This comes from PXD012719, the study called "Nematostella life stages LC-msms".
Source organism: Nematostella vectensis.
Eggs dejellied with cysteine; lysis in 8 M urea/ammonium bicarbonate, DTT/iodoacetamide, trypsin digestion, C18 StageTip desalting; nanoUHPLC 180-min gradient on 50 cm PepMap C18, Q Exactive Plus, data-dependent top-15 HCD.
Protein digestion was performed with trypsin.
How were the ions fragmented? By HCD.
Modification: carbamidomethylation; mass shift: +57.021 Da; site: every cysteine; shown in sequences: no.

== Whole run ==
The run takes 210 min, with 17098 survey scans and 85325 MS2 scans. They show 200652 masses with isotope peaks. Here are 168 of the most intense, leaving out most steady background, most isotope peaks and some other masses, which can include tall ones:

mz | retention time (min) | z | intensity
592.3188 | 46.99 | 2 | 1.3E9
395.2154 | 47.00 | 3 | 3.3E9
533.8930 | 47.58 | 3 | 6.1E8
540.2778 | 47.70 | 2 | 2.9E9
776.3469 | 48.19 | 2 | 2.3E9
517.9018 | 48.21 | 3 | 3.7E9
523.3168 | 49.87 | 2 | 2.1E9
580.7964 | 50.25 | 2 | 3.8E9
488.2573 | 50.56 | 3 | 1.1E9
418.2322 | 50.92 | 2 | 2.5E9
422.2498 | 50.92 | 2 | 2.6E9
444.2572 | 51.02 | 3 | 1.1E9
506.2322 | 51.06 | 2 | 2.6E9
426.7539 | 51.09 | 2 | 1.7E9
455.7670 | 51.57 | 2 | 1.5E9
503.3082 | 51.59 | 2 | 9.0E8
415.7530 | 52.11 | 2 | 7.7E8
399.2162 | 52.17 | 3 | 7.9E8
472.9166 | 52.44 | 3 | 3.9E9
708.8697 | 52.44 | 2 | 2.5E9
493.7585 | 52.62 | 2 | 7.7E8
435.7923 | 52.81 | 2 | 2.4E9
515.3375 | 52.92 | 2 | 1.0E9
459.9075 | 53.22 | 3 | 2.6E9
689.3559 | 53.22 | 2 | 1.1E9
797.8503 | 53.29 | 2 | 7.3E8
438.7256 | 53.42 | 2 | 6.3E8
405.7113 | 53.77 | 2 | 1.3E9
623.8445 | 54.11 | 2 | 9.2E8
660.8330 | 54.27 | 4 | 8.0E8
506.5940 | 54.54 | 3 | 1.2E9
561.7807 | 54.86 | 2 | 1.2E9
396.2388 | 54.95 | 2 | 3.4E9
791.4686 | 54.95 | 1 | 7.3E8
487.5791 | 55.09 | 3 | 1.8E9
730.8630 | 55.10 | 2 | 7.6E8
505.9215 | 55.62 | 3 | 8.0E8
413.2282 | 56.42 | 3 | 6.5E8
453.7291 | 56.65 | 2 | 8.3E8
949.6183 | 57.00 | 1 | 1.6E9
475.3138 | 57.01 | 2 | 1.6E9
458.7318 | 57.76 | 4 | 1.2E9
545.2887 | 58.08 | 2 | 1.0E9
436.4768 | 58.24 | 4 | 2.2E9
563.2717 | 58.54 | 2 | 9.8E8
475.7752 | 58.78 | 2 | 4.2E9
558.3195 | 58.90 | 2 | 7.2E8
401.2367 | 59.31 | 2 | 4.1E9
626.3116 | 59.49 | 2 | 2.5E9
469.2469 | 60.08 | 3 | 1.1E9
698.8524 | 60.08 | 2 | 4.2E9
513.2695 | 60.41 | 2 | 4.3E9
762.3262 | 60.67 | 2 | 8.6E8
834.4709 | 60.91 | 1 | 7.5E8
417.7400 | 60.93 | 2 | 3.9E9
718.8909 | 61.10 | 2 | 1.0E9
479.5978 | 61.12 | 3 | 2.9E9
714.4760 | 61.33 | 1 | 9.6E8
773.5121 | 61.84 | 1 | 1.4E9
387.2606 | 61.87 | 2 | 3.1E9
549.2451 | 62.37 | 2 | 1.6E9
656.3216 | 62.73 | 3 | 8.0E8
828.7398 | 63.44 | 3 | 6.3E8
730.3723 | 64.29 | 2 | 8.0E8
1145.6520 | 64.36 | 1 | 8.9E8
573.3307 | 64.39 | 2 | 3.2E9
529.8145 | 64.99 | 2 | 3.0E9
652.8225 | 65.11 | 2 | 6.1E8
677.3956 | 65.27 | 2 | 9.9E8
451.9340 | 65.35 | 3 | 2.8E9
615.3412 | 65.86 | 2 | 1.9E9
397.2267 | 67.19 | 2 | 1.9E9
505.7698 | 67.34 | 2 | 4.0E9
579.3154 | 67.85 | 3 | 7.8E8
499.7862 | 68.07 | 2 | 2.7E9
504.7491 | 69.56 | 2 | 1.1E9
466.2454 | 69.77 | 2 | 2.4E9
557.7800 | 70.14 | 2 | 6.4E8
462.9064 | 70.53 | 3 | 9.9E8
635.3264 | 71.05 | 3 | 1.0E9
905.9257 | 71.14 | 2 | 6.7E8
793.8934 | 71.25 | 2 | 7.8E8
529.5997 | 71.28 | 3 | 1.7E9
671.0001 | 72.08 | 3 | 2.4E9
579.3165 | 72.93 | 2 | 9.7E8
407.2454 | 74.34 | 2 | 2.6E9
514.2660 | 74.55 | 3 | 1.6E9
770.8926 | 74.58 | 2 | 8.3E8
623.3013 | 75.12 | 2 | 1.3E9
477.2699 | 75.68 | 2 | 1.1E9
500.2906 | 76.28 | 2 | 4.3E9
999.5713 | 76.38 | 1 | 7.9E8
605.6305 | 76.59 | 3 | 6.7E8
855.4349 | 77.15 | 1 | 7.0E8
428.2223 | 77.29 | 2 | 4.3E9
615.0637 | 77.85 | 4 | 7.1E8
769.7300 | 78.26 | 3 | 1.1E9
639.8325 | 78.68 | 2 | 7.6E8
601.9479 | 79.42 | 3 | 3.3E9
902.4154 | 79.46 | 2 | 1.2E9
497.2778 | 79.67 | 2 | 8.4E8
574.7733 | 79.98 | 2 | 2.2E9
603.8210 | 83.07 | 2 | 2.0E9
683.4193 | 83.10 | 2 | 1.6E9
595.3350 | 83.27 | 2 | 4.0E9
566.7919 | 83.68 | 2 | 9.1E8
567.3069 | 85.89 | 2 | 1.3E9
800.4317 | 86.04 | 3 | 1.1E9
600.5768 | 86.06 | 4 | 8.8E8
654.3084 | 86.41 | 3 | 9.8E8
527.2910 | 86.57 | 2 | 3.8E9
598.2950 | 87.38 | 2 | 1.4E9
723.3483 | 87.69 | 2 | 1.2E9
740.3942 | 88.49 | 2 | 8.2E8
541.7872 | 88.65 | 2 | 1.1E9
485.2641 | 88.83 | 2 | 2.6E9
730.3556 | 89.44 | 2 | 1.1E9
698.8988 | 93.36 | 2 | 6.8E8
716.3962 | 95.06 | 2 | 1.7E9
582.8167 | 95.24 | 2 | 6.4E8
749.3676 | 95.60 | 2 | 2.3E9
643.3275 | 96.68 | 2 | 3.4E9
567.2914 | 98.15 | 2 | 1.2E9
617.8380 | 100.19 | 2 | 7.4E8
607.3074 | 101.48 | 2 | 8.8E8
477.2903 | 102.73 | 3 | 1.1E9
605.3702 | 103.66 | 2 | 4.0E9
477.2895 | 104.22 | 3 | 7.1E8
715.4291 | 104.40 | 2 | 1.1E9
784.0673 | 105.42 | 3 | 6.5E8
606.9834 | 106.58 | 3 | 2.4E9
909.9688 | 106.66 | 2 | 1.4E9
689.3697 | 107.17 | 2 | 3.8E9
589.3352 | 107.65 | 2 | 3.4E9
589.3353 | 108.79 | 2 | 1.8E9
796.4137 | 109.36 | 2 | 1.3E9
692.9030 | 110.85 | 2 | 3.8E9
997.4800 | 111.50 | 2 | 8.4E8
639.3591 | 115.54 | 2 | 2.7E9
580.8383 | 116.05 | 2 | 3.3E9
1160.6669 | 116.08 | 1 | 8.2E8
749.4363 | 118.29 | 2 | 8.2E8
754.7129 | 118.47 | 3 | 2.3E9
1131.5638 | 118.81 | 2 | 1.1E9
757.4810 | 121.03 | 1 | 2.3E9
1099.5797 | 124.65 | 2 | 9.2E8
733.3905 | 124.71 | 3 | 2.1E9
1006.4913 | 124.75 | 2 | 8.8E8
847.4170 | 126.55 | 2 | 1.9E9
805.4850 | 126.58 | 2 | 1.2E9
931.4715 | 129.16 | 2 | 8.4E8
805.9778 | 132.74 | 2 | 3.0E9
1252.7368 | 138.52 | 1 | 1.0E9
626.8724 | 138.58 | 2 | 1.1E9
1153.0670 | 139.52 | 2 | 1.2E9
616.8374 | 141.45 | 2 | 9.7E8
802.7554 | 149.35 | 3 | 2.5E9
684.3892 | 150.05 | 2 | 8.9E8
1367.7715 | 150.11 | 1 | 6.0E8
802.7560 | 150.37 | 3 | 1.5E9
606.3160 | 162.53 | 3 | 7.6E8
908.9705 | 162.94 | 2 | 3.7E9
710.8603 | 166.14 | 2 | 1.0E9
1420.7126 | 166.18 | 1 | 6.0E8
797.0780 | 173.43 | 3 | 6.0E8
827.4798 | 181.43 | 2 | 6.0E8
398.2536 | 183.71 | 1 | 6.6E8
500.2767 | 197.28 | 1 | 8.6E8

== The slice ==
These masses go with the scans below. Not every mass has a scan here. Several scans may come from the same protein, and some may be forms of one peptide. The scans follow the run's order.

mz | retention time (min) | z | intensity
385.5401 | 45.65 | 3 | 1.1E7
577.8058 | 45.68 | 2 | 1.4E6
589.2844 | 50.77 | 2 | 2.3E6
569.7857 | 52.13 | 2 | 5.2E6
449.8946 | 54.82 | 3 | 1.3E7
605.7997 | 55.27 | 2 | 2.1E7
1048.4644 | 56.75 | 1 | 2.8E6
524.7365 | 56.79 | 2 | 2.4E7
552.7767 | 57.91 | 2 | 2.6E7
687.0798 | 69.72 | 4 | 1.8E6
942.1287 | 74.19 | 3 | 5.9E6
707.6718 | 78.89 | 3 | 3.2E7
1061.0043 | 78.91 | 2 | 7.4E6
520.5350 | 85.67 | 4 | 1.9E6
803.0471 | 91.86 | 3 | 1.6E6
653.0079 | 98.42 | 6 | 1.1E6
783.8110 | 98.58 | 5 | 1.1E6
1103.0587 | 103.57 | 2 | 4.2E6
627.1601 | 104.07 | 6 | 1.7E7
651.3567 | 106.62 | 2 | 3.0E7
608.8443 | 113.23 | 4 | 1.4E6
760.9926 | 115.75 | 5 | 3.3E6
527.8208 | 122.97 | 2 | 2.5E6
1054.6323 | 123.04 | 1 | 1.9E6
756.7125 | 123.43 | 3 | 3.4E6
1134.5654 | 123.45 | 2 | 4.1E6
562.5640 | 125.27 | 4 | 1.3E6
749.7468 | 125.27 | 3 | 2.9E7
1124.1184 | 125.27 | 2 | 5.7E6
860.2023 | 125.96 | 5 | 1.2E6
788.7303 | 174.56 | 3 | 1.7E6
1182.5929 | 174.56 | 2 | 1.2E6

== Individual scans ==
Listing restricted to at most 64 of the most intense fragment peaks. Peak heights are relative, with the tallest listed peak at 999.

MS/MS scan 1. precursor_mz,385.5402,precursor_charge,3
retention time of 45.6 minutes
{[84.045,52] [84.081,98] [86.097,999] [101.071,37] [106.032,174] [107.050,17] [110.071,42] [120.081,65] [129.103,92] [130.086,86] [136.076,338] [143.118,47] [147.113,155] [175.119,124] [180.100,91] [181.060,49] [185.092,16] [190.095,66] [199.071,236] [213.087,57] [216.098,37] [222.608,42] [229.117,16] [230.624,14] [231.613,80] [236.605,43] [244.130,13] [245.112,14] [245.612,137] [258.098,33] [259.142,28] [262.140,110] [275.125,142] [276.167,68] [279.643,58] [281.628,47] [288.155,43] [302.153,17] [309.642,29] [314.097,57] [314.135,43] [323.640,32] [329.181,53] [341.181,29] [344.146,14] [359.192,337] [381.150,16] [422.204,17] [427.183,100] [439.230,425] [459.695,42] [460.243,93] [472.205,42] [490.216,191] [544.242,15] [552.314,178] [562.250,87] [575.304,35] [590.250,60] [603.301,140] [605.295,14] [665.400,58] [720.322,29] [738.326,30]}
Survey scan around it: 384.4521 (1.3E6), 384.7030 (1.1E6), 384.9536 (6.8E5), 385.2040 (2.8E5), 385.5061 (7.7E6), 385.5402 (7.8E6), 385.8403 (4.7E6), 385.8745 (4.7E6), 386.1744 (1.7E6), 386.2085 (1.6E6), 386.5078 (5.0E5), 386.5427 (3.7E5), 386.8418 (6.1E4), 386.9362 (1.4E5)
What it could be:
  HHSQLIYTR (prob. 0.99)
Source protein: 40S ribosomal protein S25 (NEMVEDRAFT_v1g190935, A7SKY1)
Annotation: imm(Q-NH3) at 84.045; imm(L/I) at 86.097; imm(Q) at 101.071; imm(H) at 110.071; imm(Y) at 136.076; y1 at 175.119; internal-SQ at 216.098; b4-H2O²⁺ at 236.605; b4²⁺ at 245.612; y2-NH3 at 259.142; b2 at 275.125; y2 at 276.167; b5²⁺ at 302.153; internal-SQL at 329.181; b3-H2O at 344.146; y3-NH3 at 422.204; y3 at 439.230; b4-H2O at 472.205; b4 at 490.216; y4 at 552.314; a5 at 575.304; b5 at 603.301; y5 at 665.400

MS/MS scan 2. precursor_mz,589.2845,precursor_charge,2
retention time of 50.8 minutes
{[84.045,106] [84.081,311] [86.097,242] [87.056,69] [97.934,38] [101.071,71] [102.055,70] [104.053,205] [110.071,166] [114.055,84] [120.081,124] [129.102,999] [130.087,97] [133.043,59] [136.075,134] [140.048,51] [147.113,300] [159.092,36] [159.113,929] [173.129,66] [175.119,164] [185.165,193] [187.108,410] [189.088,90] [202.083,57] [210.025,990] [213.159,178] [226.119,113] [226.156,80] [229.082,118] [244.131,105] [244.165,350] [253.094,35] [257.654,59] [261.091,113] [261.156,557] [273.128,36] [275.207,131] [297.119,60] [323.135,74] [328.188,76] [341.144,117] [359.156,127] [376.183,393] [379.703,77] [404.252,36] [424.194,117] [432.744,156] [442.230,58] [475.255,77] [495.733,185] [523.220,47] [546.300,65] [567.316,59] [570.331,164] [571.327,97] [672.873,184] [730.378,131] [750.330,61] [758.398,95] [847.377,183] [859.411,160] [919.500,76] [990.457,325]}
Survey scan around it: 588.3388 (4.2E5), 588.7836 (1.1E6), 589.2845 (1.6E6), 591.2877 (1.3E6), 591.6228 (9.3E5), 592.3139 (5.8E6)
What it could be:
  SVMEYYEKK at M+1 (prob. 0.99)
Source protein: UspA domain-containing protein (NEMVEDRAFT_v1g240837, A7RUT2)
Annotation: imm(E-H2O) at 84.045; imm(K-NH3) at 84.081; imm(E) at 102.055; imm(M) at 104.053; y1-H2O at 129.102; y1-NH3 at 130.087; imm(Y) at 136.075; y1 at 147.113; a2 at 159.113; b2 at 187.108; y2 at 275.207; y3 at 404.252; y7²⁺ at 495.733; internal-VMEY at 523.220; y4 at 567.316; y5 at 730.378; y6 at 859.411; y7 at 990.457

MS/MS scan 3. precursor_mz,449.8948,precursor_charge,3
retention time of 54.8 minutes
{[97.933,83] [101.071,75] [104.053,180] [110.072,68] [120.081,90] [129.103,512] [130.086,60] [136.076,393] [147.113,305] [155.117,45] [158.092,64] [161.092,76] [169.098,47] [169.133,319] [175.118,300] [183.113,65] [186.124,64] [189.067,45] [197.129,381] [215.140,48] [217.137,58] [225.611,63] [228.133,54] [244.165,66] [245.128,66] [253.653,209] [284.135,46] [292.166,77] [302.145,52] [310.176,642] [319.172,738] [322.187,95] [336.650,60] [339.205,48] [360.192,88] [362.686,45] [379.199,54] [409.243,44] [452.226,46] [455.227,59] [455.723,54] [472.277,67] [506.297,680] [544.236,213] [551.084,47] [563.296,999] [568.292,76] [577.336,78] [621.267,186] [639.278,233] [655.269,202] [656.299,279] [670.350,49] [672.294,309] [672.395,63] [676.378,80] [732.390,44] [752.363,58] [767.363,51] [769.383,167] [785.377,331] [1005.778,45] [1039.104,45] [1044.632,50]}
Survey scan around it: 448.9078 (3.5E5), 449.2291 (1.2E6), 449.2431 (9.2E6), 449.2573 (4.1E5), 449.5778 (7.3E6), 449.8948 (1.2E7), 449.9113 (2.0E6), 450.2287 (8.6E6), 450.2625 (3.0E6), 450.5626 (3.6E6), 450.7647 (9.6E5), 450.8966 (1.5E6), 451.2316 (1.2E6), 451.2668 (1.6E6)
What it could be:
  DKNADQIIMGSR (prob. 0.99)
Source protein: UspA domain-containing protein (NEMVEDRAFT_v1g240837, A7RUT2)
Annotation: imm(Q) at 101.071; imm(M) at 104.053; y1-NH3 at 158.092; y1 at 175.118; y4²⁺ at 225.611; y3-NH3 at 302.145; y3 at 319.172; b6²⁺ at 336.650; b5 at 544.236; y5 at 563.296; b6-NH3 at 655.269; b6 at 672.294; y6 at 676.378; b7-H2O at 767.363; b7 at 785.377

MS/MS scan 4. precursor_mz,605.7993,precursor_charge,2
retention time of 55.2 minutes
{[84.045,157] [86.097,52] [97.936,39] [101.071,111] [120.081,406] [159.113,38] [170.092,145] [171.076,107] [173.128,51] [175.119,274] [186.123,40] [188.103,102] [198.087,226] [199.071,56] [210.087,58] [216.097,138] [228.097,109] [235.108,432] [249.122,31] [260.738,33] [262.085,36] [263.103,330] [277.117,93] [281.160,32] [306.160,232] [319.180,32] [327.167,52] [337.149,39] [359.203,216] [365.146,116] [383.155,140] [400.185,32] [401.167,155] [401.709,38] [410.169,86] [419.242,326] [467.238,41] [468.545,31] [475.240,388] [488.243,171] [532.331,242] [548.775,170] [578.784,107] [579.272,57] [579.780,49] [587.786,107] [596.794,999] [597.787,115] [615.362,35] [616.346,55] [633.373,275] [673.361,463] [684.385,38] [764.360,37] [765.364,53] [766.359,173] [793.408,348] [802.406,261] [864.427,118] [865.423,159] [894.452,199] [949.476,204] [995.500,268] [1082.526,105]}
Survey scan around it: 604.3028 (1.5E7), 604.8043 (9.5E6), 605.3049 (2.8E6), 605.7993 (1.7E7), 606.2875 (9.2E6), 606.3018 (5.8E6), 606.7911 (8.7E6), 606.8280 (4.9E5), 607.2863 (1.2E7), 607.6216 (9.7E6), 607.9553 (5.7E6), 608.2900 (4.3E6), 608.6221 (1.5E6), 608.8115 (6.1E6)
What it could be:
  QSTTCTIIMR (prob. 0.99)
Source protein: T-complex protein 1 subunit eta (NEMVEDRAFT_v1g238513, A7RIF0)
Annotation: imm(Q-NH3) at 84.045; imm(L/I) at 86.097; a1 at 101.071; y1 at 175.119; a2 at 188.103; b2-H2O at 198.087; b2-NH3 at 199.071; b2 at 216.097; internal-TC at 262.085; y2 at 306.160; b4-H2O at 400.185; b4-NH3 at 401.167; y3 at 419.242; y4 at 532.331; precursor-H2O²⁺ at 596.794; y5-H2O at 615.362; y5-NH3 at 616.346; y5 at 633.373; y6 at 793.408; y7 at 894.452; y8 at 995.500; y9 at 1082.526
Further peaks fit a co-eluting peptide: DFFEGKEPSR (2+), giving b2 at 263.103; y3 at 359.203; b3 at 410.169; y4 at 488.243; y6 at 673.361; y7 at 802.406; y8 at 949.476

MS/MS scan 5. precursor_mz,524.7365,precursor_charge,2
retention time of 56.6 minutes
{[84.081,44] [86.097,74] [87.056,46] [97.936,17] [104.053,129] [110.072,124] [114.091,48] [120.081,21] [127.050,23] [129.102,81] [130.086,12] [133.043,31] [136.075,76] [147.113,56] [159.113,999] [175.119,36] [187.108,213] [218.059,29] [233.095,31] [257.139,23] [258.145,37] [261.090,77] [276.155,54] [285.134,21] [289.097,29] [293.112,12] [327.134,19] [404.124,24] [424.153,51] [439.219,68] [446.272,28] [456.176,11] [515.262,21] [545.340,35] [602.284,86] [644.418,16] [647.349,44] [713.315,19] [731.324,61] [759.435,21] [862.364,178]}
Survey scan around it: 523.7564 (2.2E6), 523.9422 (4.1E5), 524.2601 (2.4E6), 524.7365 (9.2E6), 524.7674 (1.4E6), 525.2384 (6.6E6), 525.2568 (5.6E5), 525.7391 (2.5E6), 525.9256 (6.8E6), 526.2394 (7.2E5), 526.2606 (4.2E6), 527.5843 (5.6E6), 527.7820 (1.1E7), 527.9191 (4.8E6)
What it could be:
  SVMEYYEK (prob. 0.99)
Source protein: UspA domain-containing protein (NEMVEDRAFT_v1g240837, A7RUT2)
Annotation: imm(K-NH3) at 84.081; imm(M) at 104.053; y1-H2O at 129.102; y1-NH3 at 130.086; imm(Y) at 136.075; y1 at 147.113; a2 at 159.113; b2 at 187.108; internal-ME-CO at 233.095; y2-H2O at 258.145; internal-ME at 261.090; y2 at 276.155; internal-EY at 293.112; internal-YY at 327.134; internal-MEY at 424.153; y3 at 439.219; internal-EYY at 456.176; y4 at 602.284; y5-H2O at 713.315; y5 at 731.324; y6 at 862.364

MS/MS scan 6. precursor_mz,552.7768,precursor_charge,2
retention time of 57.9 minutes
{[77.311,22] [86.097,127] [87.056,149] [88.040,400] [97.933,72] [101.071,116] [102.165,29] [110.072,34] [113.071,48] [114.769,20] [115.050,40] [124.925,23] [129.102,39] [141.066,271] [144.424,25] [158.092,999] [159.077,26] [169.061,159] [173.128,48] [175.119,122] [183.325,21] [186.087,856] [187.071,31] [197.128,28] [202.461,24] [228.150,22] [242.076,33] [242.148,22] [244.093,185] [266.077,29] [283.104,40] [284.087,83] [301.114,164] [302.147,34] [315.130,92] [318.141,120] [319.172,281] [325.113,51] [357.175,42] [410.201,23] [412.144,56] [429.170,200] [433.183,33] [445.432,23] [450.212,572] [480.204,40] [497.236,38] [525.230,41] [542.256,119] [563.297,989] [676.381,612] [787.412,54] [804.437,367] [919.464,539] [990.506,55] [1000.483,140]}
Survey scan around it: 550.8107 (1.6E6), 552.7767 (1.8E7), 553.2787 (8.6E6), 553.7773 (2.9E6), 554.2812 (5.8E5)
Compared with scan 3, the neutral mass is about 243.12 Da lighter. The peaks in common include scan 3's y1, y3, y5 and y6. Shifted by that mass: that scan's b5 to 301.114 (b3 here), b6 to 429.170 (b4 here), b7 to 542.256 (b5 here).
What it could be:
  NADQIIMGSR (prob. 0.99)
Source protein: UspA domain-containing protein (NEMVEDRAFT_v1g240837, A7RUT2)
Annotation: imm(L/I) at 86.097; a1 at 87.056; imm(D) at 88.040; imm(Q) at 101.071; a2 at 158.092; internal-AD-CO at 159.077; b2-NH3 at 169.061; y1 at 175.119; b2 at 186.087; internal-AD at 187.071; internal-QI at 242.148; internal-DQ at 244.093; b3-H2O at 283.104; b3-NH3 at 284.087; b3 at 301.114; y3-NH3 at 302.147; internal-ADQ at 315.130; y3 at 319.172; internal-DQI at 357.175; b4-NH3 at 412.144; b4 at 429.170; y4-NH3 at 433.183; y4 at 450.212; b5-NH3 at 525.230; b5 at 542.256; y5 at 563.297; y6 at 676.381; y7-NH3 at 787.412; y7 at 804.437; y8 at 919.464; y9 at 990.506

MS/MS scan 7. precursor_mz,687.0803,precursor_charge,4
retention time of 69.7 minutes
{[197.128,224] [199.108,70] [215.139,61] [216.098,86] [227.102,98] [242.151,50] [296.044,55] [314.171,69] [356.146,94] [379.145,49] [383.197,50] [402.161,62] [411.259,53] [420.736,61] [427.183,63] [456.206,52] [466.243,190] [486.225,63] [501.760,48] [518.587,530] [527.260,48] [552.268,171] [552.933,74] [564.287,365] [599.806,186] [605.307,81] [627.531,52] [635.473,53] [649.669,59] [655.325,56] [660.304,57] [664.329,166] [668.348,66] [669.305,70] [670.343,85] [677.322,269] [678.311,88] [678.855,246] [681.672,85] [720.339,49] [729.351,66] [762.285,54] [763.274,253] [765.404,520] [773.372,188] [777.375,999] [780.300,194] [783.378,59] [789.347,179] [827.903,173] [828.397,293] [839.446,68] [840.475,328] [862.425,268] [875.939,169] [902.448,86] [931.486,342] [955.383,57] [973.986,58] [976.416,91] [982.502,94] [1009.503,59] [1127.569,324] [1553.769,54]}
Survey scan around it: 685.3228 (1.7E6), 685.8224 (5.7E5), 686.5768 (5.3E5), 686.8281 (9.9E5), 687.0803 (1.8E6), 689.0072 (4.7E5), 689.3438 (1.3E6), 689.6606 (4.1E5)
What it could be:
  NTDACFAPVLTPEEAPQHPHNIER at M+2 (prob. 0.99)
Source protein: Alpha-methylacyl-CoA racemase (NEMVEDRAFT_v1g116127, A7SF73)
Annotation: internal-PV at 197.128; internal-TP at 199.108; internal-LT at 215.139; b2 at 216.098; internal-PE at 227.102; internal-PEE at 356.146; internal-ACF at 379.145; b4 at 402.161; internal-PVLT at 411.259; internal-PEEA at 427.183; y13³⁺ at 518.587; y14³⁺ at 552.268; y9²⁺ at 564.287; y10²⁺ at 599.806; y11²⁺ at 664.329; y5 at 668.348; y12-NH3²⁺ at 720.339; b7-H2O at 762.285; b7-NH3 at 763.274; y6 at 765.404; y13²⁺ at 777.375; b7 at 780.300; y14²⁺ at 827.903; y7 at 902.448; y17-NH3²⁺ at 973.986; b9 at 976.416; y17²⁺ at 982.502; y18-NH3²⁺ at 1009.503; y9 at 1127.569

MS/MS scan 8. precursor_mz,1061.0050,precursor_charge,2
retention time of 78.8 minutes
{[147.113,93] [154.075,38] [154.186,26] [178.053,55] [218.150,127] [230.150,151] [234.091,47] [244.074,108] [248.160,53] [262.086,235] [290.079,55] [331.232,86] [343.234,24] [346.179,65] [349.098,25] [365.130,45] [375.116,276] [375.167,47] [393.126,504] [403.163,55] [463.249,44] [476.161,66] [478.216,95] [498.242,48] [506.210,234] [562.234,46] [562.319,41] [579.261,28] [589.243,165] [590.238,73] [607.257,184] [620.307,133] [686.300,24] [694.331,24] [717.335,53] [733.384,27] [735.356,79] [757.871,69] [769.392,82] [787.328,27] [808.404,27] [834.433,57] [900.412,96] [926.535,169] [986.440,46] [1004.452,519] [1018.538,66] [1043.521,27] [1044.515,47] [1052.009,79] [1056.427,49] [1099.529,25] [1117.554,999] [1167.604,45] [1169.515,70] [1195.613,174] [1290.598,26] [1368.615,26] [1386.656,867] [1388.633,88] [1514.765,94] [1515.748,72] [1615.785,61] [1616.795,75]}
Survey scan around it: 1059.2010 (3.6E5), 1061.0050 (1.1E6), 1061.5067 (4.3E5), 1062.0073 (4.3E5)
What it could be:
  CTMLTKPGDPGETICEIAK (prob. 0.99)
Source protein: UspA domain-containing protein (NEMVEDRAFT_v1g240837, A7RUT2)
Annotation: y1 at 147.113; y2 at 218.150; internal-TK at 230.150; a2 at 234.091; b2-H2O at 244.074; b2 at 262.086; internal-CE at 290.079; y3 at 331.232; internal-LTK at 343.234; internal-TML at 346.179; a3 at 365.130; b3-H2O at 375.116; internal-TIC at 375.167; b3 at 393.126; internal-ICE at 403.163; a4 at 478.216; b4 at 506.210; a5 at 579.261; b5-H2O at 589.243; b5 at 607.257; y5 at 620.307; b13-NH3²⁺ at 686.300; b6-H2O at 717.335; y6 at 733.384; b6 at 735.356; y14²⁺ at 757.871; y15²⁺ at 808.404; y7 at 834.433; b9-H2O at 986.440; b9 at 1004.452; precursor-H2O²⁺ at 1052.009; y10 at 1117.554; y13 at 1386.656; y15 at 1615.785; y15 isotope at 1616.795

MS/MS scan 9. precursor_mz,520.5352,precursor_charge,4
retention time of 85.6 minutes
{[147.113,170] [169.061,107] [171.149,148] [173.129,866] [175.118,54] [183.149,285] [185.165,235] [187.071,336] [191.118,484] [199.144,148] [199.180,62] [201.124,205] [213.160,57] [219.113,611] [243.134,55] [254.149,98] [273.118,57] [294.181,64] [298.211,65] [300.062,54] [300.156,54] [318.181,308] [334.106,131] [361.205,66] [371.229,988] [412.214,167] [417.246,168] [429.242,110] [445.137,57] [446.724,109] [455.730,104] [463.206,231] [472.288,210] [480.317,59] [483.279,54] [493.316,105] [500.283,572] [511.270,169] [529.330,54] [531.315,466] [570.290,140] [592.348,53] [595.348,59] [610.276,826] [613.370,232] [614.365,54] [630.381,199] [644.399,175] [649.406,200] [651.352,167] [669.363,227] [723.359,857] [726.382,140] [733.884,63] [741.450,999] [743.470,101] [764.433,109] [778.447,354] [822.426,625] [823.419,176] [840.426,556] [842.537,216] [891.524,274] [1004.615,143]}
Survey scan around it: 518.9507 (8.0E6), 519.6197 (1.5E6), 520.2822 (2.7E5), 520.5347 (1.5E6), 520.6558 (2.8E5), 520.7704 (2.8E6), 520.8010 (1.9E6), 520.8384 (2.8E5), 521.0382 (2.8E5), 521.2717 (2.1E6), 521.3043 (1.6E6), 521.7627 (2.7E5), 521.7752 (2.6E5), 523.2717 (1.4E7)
What it could be:
  KVSGGALEDSMLIEGVAFKK (prob. 0.99)
Source protein: T-complex protein 1 subunit eta (NEMVEDRAFT_v1g238513, A7RIF0)
Annotation: y1 at 147.113; internal-SGGA at 273.118; internal-IEG at 300.156; internal-VAF at 318.181; internal-DSM at 334.106; b5-NH3 at 412.214; b5 at 429.242; a6 at 472.288; y4 at 493.316; b6 at 500.283; b7 at 613.370; y6 at 649.406; b13²⁺ at 651.352; y12²⁺ at 669.363; y13²⁺ at 733.884; y7 at 778.447; y8 at 891.524; y9 at 1004.615

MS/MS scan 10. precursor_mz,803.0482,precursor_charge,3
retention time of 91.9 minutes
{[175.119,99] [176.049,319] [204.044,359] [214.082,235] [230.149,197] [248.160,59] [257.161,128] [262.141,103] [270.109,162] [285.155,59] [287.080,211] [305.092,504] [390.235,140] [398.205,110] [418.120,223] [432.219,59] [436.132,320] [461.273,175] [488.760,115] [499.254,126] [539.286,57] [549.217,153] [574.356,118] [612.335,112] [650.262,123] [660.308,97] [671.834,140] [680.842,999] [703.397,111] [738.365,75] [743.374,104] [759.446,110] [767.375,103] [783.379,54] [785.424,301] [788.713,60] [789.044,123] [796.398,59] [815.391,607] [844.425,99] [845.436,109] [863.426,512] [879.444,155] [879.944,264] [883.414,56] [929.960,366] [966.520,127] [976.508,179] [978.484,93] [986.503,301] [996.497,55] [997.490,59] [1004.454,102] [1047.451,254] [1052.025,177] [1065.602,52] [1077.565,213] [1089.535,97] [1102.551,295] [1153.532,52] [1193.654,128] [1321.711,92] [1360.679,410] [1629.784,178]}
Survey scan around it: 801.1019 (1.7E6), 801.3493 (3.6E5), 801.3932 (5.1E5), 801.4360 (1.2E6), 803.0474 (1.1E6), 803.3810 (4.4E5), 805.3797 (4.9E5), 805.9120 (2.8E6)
What it could be:
  [Carbamyl]-CTMLTKPGDPGETICEIAKDK (prob. 0.90)
Source protein: UspA domain-containing protein (NEMVEDRAFT_v1g240837, A7RUT2)
Annotation: a1 at 176.049; b1 at 204.044; internal-TK at 230.149; y2 at 262.141; internal-PGD at 270.109; b2-H2O at 287.080; b2 at 305.092; y3 at 390.235; internal-KPGD at 398.205; b3-H2O at 418.120; y7²⁺ at 432.219; b3 at 436.132; y4 at 461.273; y8²⁺ at 488.760; y9²⁺ at 539.286; b4 at 549.217; y5 at 574.356; b5 at 650.262; y12-H2O²⁺ at 671.834; y12²⁺ at 680.842; y6 at 703.397; y13²⁺ at 738.365; y15²⁺ at 815.391; y7 at 863.426; y16²⁺ at 879.444; y16²⁺ isotope at 879.944; y17²⁺ at 929.960; y8 at 976.508; y18²⁺ at 986.503; b9 at 1047.451; y19²⁺ at 1052.025; y9 at 1077.565; y20²⁺ at 1102.551; y12 at 1360.679; y15 at 1629.784

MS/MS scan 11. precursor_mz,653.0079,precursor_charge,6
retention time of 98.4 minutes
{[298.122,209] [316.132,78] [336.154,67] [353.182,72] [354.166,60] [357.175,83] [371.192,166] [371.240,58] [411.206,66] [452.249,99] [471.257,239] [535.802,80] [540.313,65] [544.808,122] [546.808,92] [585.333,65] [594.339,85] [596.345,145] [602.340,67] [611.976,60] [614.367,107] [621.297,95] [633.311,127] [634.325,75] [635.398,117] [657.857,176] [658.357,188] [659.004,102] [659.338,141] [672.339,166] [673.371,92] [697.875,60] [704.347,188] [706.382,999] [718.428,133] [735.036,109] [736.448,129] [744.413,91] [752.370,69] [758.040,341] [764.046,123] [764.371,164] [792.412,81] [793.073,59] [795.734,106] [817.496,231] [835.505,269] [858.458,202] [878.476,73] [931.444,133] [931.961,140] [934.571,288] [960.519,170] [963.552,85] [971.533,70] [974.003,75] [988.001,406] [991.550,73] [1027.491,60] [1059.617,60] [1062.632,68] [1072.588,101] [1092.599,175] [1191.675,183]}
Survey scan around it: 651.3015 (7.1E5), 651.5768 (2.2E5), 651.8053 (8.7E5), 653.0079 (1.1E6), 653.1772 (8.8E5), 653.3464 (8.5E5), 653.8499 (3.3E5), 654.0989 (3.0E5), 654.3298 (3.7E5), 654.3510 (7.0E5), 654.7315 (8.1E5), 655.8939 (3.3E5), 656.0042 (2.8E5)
What it could be:
  RTIVGSVSEFCLHHTHIPMSIVPPEKPDGLGFINK (prob. 0.90)
Source protein: UspA domain-containing protein (NEMVEDRAFT_v1g240837, A7RUT2)
Annotation: internal-PMS-H2O at 298.122; internal-PMS at 316.132; b3 at 371.240; internal-PPEK at 452.249; y13³⁺ at 471.257; y10-H2O²⁺ at 535.802; y10²⁺ at 544.808; b6-H2O at 596.345; b6 at 614.367; y12²⁺ at 657.857; y12²⁺ isotope at 658.357; b17³⁺ at 659.004; b17³⁺ isotope at 659.338; y13-NH3²⁺ at 697.875; y13²⁺ at 706.382; b19³⁺ at 735.036; b20³⁺ at 764.046; y9 at 960.519; b17²⁺ at 988.001

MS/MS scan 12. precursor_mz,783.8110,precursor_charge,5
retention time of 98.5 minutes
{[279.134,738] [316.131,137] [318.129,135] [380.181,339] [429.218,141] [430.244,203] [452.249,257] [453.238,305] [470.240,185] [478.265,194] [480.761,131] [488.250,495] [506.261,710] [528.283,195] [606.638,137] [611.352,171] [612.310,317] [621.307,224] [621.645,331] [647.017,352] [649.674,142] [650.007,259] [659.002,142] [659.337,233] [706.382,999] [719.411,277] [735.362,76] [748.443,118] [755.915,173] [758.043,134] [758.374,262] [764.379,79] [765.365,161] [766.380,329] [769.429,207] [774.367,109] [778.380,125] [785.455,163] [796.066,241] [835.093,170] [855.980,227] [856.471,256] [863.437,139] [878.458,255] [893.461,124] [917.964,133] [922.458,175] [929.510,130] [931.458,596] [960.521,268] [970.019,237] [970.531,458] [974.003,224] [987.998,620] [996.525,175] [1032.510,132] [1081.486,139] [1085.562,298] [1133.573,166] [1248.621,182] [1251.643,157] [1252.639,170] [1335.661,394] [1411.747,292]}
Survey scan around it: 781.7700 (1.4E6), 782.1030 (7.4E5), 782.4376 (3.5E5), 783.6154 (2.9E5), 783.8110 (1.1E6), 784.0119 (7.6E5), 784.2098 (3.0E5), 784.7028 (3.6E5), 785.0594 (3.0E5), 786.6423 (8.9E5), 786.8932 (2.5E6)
What it could be:
  RTIVGSVSEFCLHHTHIPMSIVPPEKPDGLGFINK at M+2 (prob. 0.60)
Source protein: UspA domain-containing protein (NEMVEDRAFT_v1g240837, A7RUT2), if the peptide is right
Annotation: internal-PMS at 316.131; internal-IPMS at 429.218; internal-PPEK at 452.249; y9²⁺ at 480.761; internal-PMSIV at 528.283; b16³⁺ at 621.307; b16³⁺ isotope at 621.645; y18³⁺ at 647.017; b17³⁺ at 659.002; b17³⁺ isotope at 659.337; y13²⁺ at 706.382; b13-NH3²⁺ at 735.362; y7 at 748.443; y14²⁺ at 755.915; y16²⁺ at 855.980; b16-H2O²⁺ at 922.458; b9 at 929.510; b16²⁺ at 931.458; y9 at 960.521; y18²⁺ at 970.019; b17²⁺ at 987.998; b22²⁺ at 1251.643; y13 at 1411.747

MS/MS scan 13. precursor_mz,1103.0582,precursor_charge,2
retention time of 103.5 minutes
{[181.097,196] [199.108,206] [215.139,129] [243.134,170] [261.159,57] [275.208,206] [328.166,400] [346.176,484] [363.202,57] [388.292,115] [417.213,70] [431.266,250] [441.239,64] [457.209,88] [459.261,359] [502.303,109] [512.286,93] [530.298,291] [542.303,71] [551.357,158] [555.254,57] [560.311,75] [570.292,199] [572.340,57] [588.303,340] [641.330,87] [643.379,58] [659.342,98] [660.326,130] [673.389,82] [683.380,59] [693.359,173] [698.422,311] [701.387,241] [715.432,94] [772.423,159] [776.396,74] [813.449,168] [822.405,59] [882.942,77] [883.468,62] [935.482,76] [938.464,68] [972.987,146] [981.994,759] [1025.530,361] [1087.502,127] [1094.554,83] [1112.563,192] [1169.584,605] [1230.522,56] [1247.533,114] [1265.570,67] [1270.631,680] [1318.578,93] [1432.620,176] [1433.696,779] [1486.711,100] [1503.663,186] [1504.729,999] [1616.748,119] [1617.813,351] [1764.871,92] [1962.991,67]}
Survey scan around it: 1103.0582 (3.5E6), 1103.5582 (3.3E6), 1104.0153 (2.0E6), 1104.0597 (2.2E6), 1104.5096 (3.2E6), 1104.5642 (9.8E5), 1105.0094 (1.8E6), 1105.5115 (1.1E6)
What it could be: not identified
Some peaks fit a peptide that may have been co-isolated: EFGGTVLANACGPCIGQWNR (2+), giving y10 at 1247.533; y11 at 1318.578; y12 at 1432.620; y13 at 1503.663; y14 at 1616.748

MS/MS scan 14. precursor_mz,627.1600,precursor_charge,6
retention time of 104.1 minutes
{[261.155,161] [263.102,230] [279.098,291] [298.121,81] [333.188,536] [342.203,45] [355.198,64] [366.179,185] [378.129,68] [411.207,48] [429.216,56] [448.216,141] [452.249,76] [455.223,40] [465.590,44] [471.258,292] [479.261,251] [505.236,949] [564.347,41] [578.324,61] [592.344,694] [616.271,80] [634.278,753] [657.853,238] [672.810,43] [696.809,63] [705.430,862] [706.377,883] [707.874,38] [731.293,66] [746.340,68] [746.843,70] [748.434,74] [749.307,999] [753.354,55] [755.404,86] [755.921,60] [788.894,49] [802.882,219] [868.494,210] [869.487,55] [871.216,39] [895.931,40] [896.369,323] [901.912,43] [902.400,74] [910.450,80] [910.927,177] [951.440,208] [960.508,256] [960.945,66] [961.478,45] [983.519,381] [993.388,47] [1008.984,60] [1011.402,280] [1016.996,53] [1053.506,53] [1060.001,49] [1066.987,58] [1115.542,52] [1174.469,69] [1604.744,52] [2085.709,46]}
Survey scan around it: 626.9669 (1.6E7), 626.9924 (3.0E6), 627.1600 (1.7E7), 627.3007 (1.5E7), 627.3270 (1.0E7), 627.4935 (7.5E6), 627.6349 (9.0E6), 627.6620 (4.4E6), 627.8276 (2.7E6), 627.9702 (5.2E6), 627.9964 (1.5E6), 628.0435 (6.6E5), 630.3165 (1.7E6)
What it could be:
  TIVGSVSEFCLHHTHIPMSIVPPEKPDGLGFINK at M+1 (prob. 0.60)
Source protein: UspA domain-containing protein (NEMVEDRAFT_v1g240837, A7RUT2), if the peptide is right
Annotation: y2 at 261.155; y13³⁺ at 471.258; y5 at 578.324; y12²⁺ at 657.853; y13²⁺ at 706.377; y7 at 748.434; b8-H2O at 755.404; y14²⁺ at 755.921; y9 at 960.508

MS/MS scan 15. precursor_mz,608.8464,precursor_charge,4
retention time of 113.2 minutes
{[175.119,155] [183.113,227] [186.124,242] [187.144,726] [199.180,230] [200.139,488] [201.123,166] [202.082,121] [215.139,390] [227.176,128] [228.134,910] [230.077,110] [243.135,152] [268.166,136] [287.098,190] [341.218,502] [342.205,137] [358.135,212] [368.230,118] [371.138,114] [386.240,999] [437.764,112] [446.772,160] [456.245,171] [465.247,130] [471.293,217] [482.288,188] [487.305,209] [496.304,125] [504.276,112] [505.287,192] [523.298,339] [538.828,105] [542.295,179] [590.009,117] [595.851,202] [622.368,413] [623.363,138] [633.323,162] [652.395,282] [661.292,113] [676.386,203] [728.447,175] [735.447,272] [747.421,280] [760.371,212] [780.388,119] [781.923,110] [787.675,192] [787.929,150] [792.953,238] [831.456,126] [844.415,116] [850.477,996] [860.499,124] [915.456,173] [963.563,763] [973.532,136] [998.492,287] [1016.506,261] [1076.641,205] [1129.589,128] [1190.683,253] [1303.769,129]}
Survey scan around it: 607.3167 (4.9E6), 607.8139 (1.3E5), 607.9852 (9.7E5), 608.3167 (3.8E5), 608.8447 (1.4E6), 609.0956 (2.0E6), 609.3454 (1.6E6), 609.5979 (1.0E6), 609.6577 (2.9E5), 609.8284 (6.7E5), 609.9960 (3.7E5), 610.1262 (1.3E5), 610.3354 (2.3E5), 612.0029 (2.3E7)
What it could be:
  GKATISNDGATIINLLDIVHPAAK (prob. 0.90)
Source protein: T-complex protein 1 subunit eta (NEMVEDRAFT_v1g238513, A7RIF0)
Annotation: b2 at 186.124; internal-TI-CO at 187.144; internal-II-CO at 199.180; y2-H2O at 200.139; y2-NH3 at 201.123; internal-SN at 202.082; internal-TI at 215.139; internal-II at 227.176; internal-IN at 228.134; internal-ND at 230.077; internal-NDG at 287.098; internal-IIN at 341.218; internal-LLD at 342.205; internal-NDGA at 358.135; y7²⁺ at 368.230; y4 at 386.240; internal-NLLD at 456.245; internal-DIVH at 465.247; b5 at 471.293; y9²⁺ at 482.288; y5 at 523.298; y10²⁺ at 538.828; y11²⁺ at 595.851; y6 at 622.368; y12²⁺ at 652.395; y7 at 735.447; b9 at 844.415; y8 at 850.477; b10 at 915.456; y9 at 963.563; b11-H2O at 998.492; b11 at 1016.506; y10 at 1076.641; b12 at 1129.589; y11 at 1190.683; y12 at 1303.769

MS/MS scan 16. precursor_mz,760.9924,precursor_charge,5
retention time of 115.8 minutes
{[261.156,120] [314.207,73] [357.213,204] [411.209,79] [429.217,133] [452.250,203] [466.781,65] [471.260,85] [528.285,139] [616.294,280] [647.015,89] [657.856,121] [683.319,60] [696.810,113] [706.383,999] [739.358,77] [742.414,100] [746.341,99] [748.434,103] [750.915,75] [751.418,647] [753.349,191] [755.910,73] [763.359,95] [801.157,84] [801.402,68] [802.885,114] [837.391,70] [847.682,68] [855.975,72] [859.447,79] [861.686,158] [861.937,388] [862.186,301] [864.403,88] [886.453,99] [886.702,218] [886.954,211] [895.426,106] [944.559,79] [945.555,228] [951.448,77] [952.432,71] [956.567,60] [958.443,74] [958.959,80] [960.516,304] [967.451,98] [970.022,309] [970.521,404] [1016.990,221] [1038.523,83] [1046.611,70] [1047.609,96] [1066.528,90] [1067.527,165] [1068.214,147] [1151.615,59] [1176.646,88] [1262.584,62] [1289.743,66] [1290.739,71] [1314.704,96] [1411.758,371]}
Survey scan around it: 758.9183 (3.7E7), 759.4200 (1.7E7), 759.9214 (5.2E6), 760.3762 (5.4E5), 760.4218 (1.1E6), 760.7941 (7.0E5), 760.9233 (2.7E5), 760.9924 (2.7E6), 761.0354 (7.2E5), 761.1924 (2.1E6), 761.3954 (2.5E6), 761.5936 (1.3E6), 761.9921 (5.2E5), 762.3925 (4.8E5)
What it could be:
  TIVGS[Formyl]VSEFCLH[Oxidation]HTHIPMSIVPPEKPDGLGFINK (prob. 0.05)
  TIVGS[Formyl]VSEFCLHH[Oxidation]THIPMSIVPPEKPDGLGFINK (prob. 0.05)
  TIVGS[Formyl]VSEFCLHHTH[Oxidation]IPMSIVPPEKPDGLGFINK (prob. 0.05)
  TIVGS[Formyl]VSEFCLHHTHIPM[Oxidation]SIVPPEKPDGLGFINK (prob. 0.05)
The site of the modification is ambiguous.
Source protein: UspA domain-containing protein (NEMVEDRAFT_v1g240837, A7RUT2), if the peptide is right
Annotation, assuming the first: y2 at 261.156; b3 at 314.207; y3-NH3 at 357.213; internal-IPMS at 429.217; internal-PPEK at 452.250; y13³⁺ at 471.260; internal-PMSIV at 528.285; y18³⁺ at 647.015; y12²⁺ at 657.856; y13²⁺ at 706.383; y7 at 748.434; y14²⁺ at 755.910; b8 at 801.402; y16²⁺ at 855.975; y9 at 960.516; y18²⁺ at 970.022; y18²⁺ isotope at 970.521; y12 at 1314.704; y13 at 1411.758

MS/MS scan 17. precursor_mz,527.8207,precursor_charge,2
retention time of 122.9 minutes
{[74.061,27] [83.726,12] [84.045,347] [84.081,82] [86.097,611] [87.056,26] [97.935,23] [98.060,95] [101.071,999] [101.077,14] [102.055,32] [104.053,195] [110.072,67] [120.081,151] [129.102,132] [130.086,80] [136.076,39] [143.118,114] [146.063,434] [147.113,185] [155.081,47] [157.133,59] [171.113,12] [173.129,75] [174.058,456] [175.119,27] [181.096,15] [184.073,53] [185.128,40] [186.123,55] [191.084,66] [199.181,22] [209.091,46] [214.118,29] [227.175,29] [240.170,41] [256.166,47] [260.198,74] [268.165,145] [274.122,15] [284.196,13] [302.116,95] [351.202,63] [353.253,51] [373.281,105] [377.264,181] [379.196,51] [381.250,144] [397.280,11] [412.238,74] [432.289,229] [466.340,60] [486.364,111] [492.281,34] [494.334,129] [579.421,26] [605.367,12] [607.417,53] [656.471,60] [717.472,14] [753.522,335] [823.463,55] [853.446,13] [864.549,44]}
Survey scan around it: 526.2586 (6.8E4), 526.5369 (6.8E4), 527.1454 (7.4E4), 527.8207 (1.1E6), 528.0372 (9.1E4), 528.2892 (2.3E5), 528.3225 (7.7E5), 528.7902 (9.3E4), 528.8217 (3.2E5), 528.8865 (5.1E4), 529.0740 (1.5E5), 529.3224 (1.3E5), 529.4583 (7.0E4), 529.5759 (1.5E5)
What it could be:
  [Acetyl]-MQPGIILLK (prob. 0.99)
Source protein: T-complex protein 1 subunit eta (NEMVEDRAFT_v1g238513, A7RIF0)
Annotation: imm(Q-NH3) at 84.045; imm(K-NH3) at 84.081; imm(L/I) at 86.097; imm(Q) at 101.071; imm(M) at 104.053; y1-H2O at 129.102; y1-NH3 at 130.086; internal-GI-CO at 143.118; a1 at 146.063; y1 at 147.113; internal-PG at 155.081; internal-GI at 171.113; b1 at 174.058; internal-II-CO at 199.181; internal-II at 227.175; y2 at 260.198; internal-PGI at 268.165; a2 at 274.122; internal-GII at 284.196; b2 at 302.116; y3 at 373.281; y7²⁺ at 377.264; internal-PGII at 381.250; internal-GIIL at 397.280; y4 at 486.364; internal-PGIIL at 494.334; internal-PGIILL at 607.417; y6 at 656.471; y7 at 753.522; y8-NH3 at 864.549

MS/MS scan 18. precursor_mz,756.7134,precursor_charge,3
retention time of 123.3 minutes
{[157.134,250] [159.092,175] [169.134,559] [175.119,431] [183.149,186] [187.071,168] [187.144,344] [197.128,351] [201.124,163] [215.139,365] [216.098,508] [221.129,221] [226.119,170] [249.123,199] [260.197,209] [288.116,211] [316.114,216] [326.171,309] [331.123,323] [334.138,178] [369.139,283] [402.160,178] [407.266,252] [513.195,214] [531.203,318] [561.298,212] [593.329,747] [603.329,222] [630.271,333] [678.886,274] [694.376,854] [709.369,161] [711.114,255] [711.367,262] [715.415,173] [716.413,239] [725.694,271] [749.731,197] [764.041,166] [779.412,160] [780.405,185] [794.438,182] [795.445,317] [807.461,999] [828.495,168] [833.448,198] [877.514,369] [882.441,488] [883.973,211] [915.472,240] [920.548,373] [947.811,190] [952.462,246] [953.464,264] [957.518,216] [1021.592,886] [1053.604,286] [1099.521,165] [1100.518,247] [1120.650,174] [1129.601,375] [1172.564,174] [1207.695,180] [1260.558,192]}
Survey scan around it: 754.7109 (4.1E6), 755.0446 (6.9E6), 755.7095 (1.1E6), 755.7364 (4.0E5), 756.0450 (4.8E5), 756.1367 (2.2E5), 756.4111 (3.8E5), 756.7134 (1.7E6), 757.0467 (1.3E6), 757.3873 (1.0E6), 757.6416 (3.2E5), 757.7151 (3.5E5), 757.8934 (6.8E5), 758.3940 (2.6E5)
What it could be:
  SQDAEVGDGTTSVTLLTGEFLK (prob. 0.99)
Source protein: T-complex protein 1 subunit eta (NEMVEDRAFT_v1g238513, A7RIF0)
Annotation: b2 at 216.098; y2 at 260.197; internal-TGE at 288.116; internal-DAE at 316.114; b3 at 331.123; internal-GEF at 334.138; b4 at 402.160; y3 at 407.266; b5-H2O at 513.195; b5 at 531.203; y5 at 593.329; b6 at 630.271; y6 at 694.376; y7 at 807.461; y8 at 920.548; y9 at 1021.592; y10 at 1120.650; y11 at 1207.695

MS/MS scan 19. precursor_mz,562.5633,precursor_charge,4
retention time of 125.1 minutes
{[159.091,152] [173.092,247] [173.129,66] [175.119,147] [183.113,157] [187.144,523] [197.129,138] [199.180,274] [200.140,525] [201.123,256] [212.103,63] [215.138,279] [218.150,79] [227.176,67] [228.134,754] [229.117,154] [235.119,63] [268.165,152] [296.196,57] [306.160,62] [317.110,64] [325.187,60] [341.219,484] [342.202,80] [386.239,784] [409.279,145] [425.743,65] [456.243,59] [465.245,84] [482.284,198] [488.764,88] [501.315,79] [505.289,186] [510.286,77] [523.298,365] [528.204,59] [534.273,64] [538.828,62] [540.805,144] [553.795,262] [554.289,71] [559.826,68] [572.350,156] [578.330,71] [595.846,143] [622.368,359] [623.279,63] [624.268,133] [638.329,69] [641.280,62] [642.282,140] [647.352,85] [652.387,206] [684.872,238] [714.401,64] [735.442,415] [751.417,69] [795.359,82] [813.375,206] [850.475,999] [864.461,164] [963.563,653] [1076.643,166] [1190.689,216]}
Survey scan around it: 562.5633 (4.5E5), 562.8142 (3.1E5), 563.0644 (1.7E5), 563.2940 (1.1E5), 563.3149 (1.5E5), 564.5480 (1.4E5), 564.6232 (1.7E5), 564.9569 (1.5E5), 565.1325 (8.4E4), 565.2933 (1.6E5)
Against scan 15, the neutral mass is about 185.13 Da lighter. Recurring here: scan 15's y8, y9, y9²⁺, y10, y10²⁺, y11, y11²⁺ and y12²⁺.
What it could be:
  ATISNDGATIINLLDIVHPAAK (prob. 0.99)
Source protein: T-complex protein 1 subunit eta (NEMVEDRAFT_v1g238513, A7RIF0)
Annotation: b2 at 173.092; internal-TI-CO at 187.144; internal-TI-H2O at 197.129; internal-II-CO at 199.180; y2-H2O at 200.140; y2-NH3 at 201.123; internal-TI at 215.138; y2 at 218.150; internal-II at 227.176; internal-IN at 228.134; internal-LD at 229.117; internal-HP at 235.119; b3-H2O at 268.165; internal-SND at 317.110; internal-IIN at 341.219; internal-LLD at 342.202; y4 at 386.239; y8²⁺ at 425.743; internal-NLLD at 456.243; internal-DIVH at 465.245; y9²⁺ at 482.284; y5 at 523.298; y10²⁺ at 538.828; y11²⁺ at 595.846; y6 at 622.368; b7-H2O at 641.280; b7-NH3 at 642.282; y12²⁺ at 652.387; y7 at 735.442; b9-H2O at 813.375; y8 at 850.475; y9 at 963.563; y10 at 1076.643; y11 at 1190.689

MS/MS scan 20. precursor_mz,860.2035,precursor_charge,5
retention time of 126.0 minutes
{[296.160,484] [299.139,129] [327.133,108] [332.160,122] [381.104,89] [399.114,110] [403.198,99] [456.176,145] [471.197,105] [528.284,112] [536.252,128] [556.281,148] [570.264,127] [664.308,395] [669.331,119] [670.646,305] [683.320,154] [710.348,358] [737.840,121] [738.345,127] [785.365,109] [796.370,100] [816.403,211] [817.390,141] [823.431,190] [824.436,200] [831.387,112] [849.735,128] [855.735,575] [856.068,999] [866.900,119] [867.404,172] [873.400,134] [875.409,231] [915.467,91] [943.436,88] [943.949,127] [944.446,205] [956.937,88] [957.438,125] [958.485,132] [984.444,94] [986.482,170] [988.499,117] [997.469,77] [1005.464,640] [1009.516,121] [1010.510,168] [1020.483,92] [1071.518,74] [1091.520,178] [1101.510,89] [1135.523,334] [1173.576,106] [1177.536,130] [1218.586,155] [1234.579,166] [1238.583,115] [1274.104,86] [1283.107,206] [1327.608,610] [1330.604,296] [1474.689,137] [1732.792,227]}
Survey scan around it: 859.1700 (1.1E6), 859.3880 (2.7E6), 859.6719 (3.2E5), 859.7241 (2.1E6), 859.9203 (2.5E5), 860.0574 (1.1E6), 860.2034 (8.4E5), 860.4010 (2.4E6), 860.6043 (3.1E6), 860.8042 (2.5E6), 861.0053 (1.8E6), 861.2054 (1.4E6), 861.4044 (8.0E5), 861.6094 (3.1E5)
What it could be:
  GNDEVFVVHAFDPYAAPPTPYPYGFAFPEDWEQHMKK (prob. 0.90)
Source protein: UspA domain-containing protein (NEMVEDRAFT_v1g240837, A7RUT2)
Annotation: internal-PPT at 296.160; internal-PYA at 332.160; b4-NH3 at 399.114; internal-PYAA at 403.198; internal-HAFD at 471.197; internal-PYGFA at 536.252; y10²⁺ at 664.308; y16³⁺ at 670.646; internal-PYGFAF at 683.320; y11²⁺ at 737.840; y11²⁺ isotope at 738.345; b15²⁺ at 831.387; y21³⁺ at 855.735; y21³⁺ isotope at 856.068; b16²⁺ at 866.900; b16²⁺ isotope at 867.404; y14²⁺ at 875.409; y15²⁺ at 956.937; y24³⁺ at 957.438; y7 at 986.482; b9 at 997.469; y16²⁺ at 1005.464; y8 at 1101.510; y18²⁺ at 1135.523; y19-NH3²⁺ at 1177.536; y20²⁺ at 1234.579; y21-H2O²⁺ at 1274.104; y21²⁺ at 1283.107; y10 at 1327.608; b12 at 1330.604; y11 at 1474.689; b16 at 1732.792

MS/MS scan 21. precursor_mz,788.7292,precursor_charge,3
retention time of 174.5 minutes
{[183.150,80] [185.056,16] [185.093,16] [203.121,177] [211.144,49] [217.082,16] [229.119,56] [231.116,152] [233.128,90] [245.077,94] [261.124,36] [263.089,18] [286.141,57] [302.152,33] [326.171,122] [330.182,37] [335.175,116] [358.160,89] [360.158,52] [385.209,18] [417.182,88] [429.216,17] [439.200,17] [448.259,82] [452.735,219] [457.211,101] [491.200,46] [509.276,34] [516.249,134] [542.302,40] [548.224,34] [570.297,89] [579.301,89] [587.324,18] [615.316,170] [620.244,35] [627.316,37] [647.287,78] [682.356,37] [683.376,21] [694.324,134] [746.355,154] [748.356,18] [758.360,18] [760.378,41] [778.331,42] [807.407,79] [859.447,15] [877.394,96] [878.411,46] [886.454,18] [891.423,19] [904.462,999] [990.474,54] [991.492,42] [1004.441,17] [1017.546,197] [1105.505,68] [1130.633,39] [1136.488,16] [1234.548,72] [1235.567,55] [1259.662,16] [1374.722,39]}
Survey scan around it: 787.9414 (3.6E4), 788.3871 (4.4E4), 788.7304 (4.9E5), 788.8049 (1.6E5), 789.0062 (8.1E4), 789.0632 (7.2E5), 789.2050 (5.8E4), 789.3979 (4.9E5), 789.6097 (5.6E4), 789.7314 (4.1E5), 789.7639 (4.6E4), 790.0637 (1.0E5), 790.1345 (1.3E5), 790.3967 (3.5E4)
What it could be:
  MVVDAVMMLDELLPLDMIGMK (prob. 0.99)
Source protein: T-complex protein 1 subunit eta (NEMVEDRAFT_v1g238513, A7RIF0)
Annotation: internal-LP-CO at 183.150; a2 at 203.121; internal-LP at 211.144; internal-DE-CO at 217.082; internal-LD at 229.119; b2 at 231.116; internal-DE at 245.077; y2-NH3 at 261.124; internal-MM at 263.089; internal-VDA at 286.141; internal-AVM at 302.152; internal-PLD at 326.171; b3 at 330.182; y3 at 335.175; internal-LDE at 358.160; internal-MLD at 360.158; internal-VVDA at 385.209; internal-DAVM at 417.182; y4 at 448.259; y8²⁺ at 452.735; internal-PLDM at 457.211; internal-MMLD at 491.200; y9²⁺ at 509.276; b5 at 516.249; internal-PLDMI at 570.297; y5 at 579.301; a6 at 587.324; b6 at 615.316; internal-PLDMIG at 627.316; y6 at 694.324; b7 at 746.355; y7 at 807.407; b8 at 877.394; y8-H2O at 886.454; y8 at 904.462; b9 at 990.474; y9 at 1017.546; b10 at 1105.505; y10 at 1130.633; b11 at 1234.548; y11 at 1259.662

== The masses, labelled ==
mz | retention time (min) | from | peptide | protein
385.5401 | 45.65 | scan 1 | HHSQLIYTR | 40S ribosomal protein S25 (A7SKY1)
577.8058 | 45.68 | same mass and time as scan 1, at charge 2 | HHSQLIYTR | 40S ribosomal protein S25 (A7SKY1)
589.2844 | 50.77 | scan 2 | SVMEYYEKK at M+1 | UspA domain-containing protein (A7RUT2)
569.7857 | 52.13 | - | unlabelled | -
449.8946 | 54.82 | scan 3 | DKNADQIIMGSR | UspA domain-containing protein (A7RUT2)
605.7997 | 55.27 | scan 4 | QSTTCTIIMR | T-complex protein 1 subunit eta (A7RIF0)
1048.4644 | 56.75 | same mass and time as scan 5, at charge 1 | SVMEYYEK | UspA domain-containing protein (A7RUT2)
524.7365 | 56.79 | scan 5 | SVMEYYEK | UspA domain-containing protein (A7RUT2)
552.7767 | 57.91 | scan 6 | NADQIIMGSR | UspA domain-containing protein (A7RUT2)
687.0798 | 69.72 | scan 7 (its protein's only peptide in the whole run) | NTDACFAPVLTPEEAPQHPHNIER at M+2 | Alpha-methylacyl-CoA racemase (A7SF73) (rests on one peptide)
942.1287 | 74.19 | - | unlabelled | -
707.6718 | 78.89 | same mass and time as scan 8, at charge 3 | CTMLTKPGDPGETICEIAK | UspA domain-containing protein (A7RUT2)
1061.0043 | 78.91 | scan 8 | CTMLTKPGDPGETICEIAK | UspA domain-containing protein (A7RUT2)
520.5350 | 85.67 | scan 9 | KVSGGALEDSMLIEGVAFKK | T-complex protein 1 subunit eta (A7RIF0)
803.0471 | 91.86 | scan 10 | [Carbamyl]-CTMLTKPGDPGETICEIAKDK | UspA domain-containing protein (A7RUT2)
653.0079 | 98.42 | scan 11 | RTIVGSVSEFCLHHTHIPMSIVPPEKPDGLGFINK | UspA domain-containing protein (A7RUT2)
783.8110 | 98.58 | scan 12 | RTIVGSVSEFCLHHTHIPMSIVPPEKPDGLGFINK at M+2 (uncertain) | UspA domain-containing protein (A7RUT2), if the peptide is right
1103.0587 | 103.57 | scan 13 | unlabelled | -
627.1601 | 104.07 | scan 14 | TIVGSVSEFCLHHTHIPMSIVPPEKPDGLGFINK at M+1 (uncertain) | UspA domain-containing protein (A7RUT2), if the peptide is right
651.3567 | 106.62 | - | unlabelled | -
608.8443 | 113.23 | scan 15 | GKATISNDGATIINLLDIVHPAAK | T-complex protein 1 subunit eta (A7RIF0)
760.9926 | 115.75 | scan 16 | TIVGS[Formyl]VSEFCLH[Oxidation]HTHIPMSIVPPEKPDGLGFINK (only a guess) | UspA domain-containing protein (A7RUT2), if the peptide is right
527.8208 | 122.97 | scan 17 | [Acetyl]-MQPGIILLK | T-complex protein 1 subunit eta (A7RIF0)
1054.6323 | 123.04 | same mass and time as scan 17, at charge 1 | [Acetyl]-MQPGIILLK | T-complex protein 1 subunit eta (A7RIF0)
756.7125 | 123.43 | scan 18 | SQDAEVGDGTTSVTLLTGEFLK | T-complex protein 1 subunit eta (A7RIF0)
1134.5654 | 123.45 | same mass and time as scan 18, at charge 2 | SQDAEVGDGTTSVTLLTGEFLK | T-complex protein 1 subunit eta (A7RIF0)
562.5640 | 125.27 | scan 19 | ATISNDGATIINLLDIVHPAAK | T-complex protein 1 subunit eta (A7RIF0)
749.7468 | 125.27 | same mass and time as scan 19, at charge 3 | ATISNDGATIINLLDIVHPAAK | T-complex protein 1 subunit eta (A7RIF0)
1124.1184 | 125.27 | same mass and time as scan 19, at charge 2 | ATISNDGATIINLLDIVHPAAK | T-complex protein 1 subunit eta (A7RIF0)
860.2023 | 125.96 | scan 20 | GNDEVFVVHAFDPYAAPPTPYPYGFAFPEDWEQHMKK | UspA domain-containing protein (A7RUT2)
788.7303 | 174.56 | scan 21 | MVVDAVMMLDELLPLDMIGMK | T-complex protein 1 subunit eta (A7RIF0)
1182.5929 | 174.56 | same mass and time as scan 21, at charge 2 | MVVDAVMMLDELLPLDMIGMK | T-complex protein 1 subunit eta (A7RIF0)

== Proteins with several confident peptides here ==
- Scans 2, 3, 5, 6, 8, 10, 11 and 20: 8 peptides of UspA domain-containing protein (NEMVEDRAFT_v1g240837, A7RUT2). These scans cover residues 36-72, 79-87, 95-125 and 132-166 of its 166 residues. Scans 12, 14 and 16 may belong here too.
- Scans 4, 9, 15, 17, 18, 19 and 21: 7 peptides of T-complex protein 1 subunit eta (NEMVEDRAFT_v1g238513, A7RIF0). These scans cover residues 1-9, 53-76, 84-105, 177-217 and 365-374 of its 545 residues.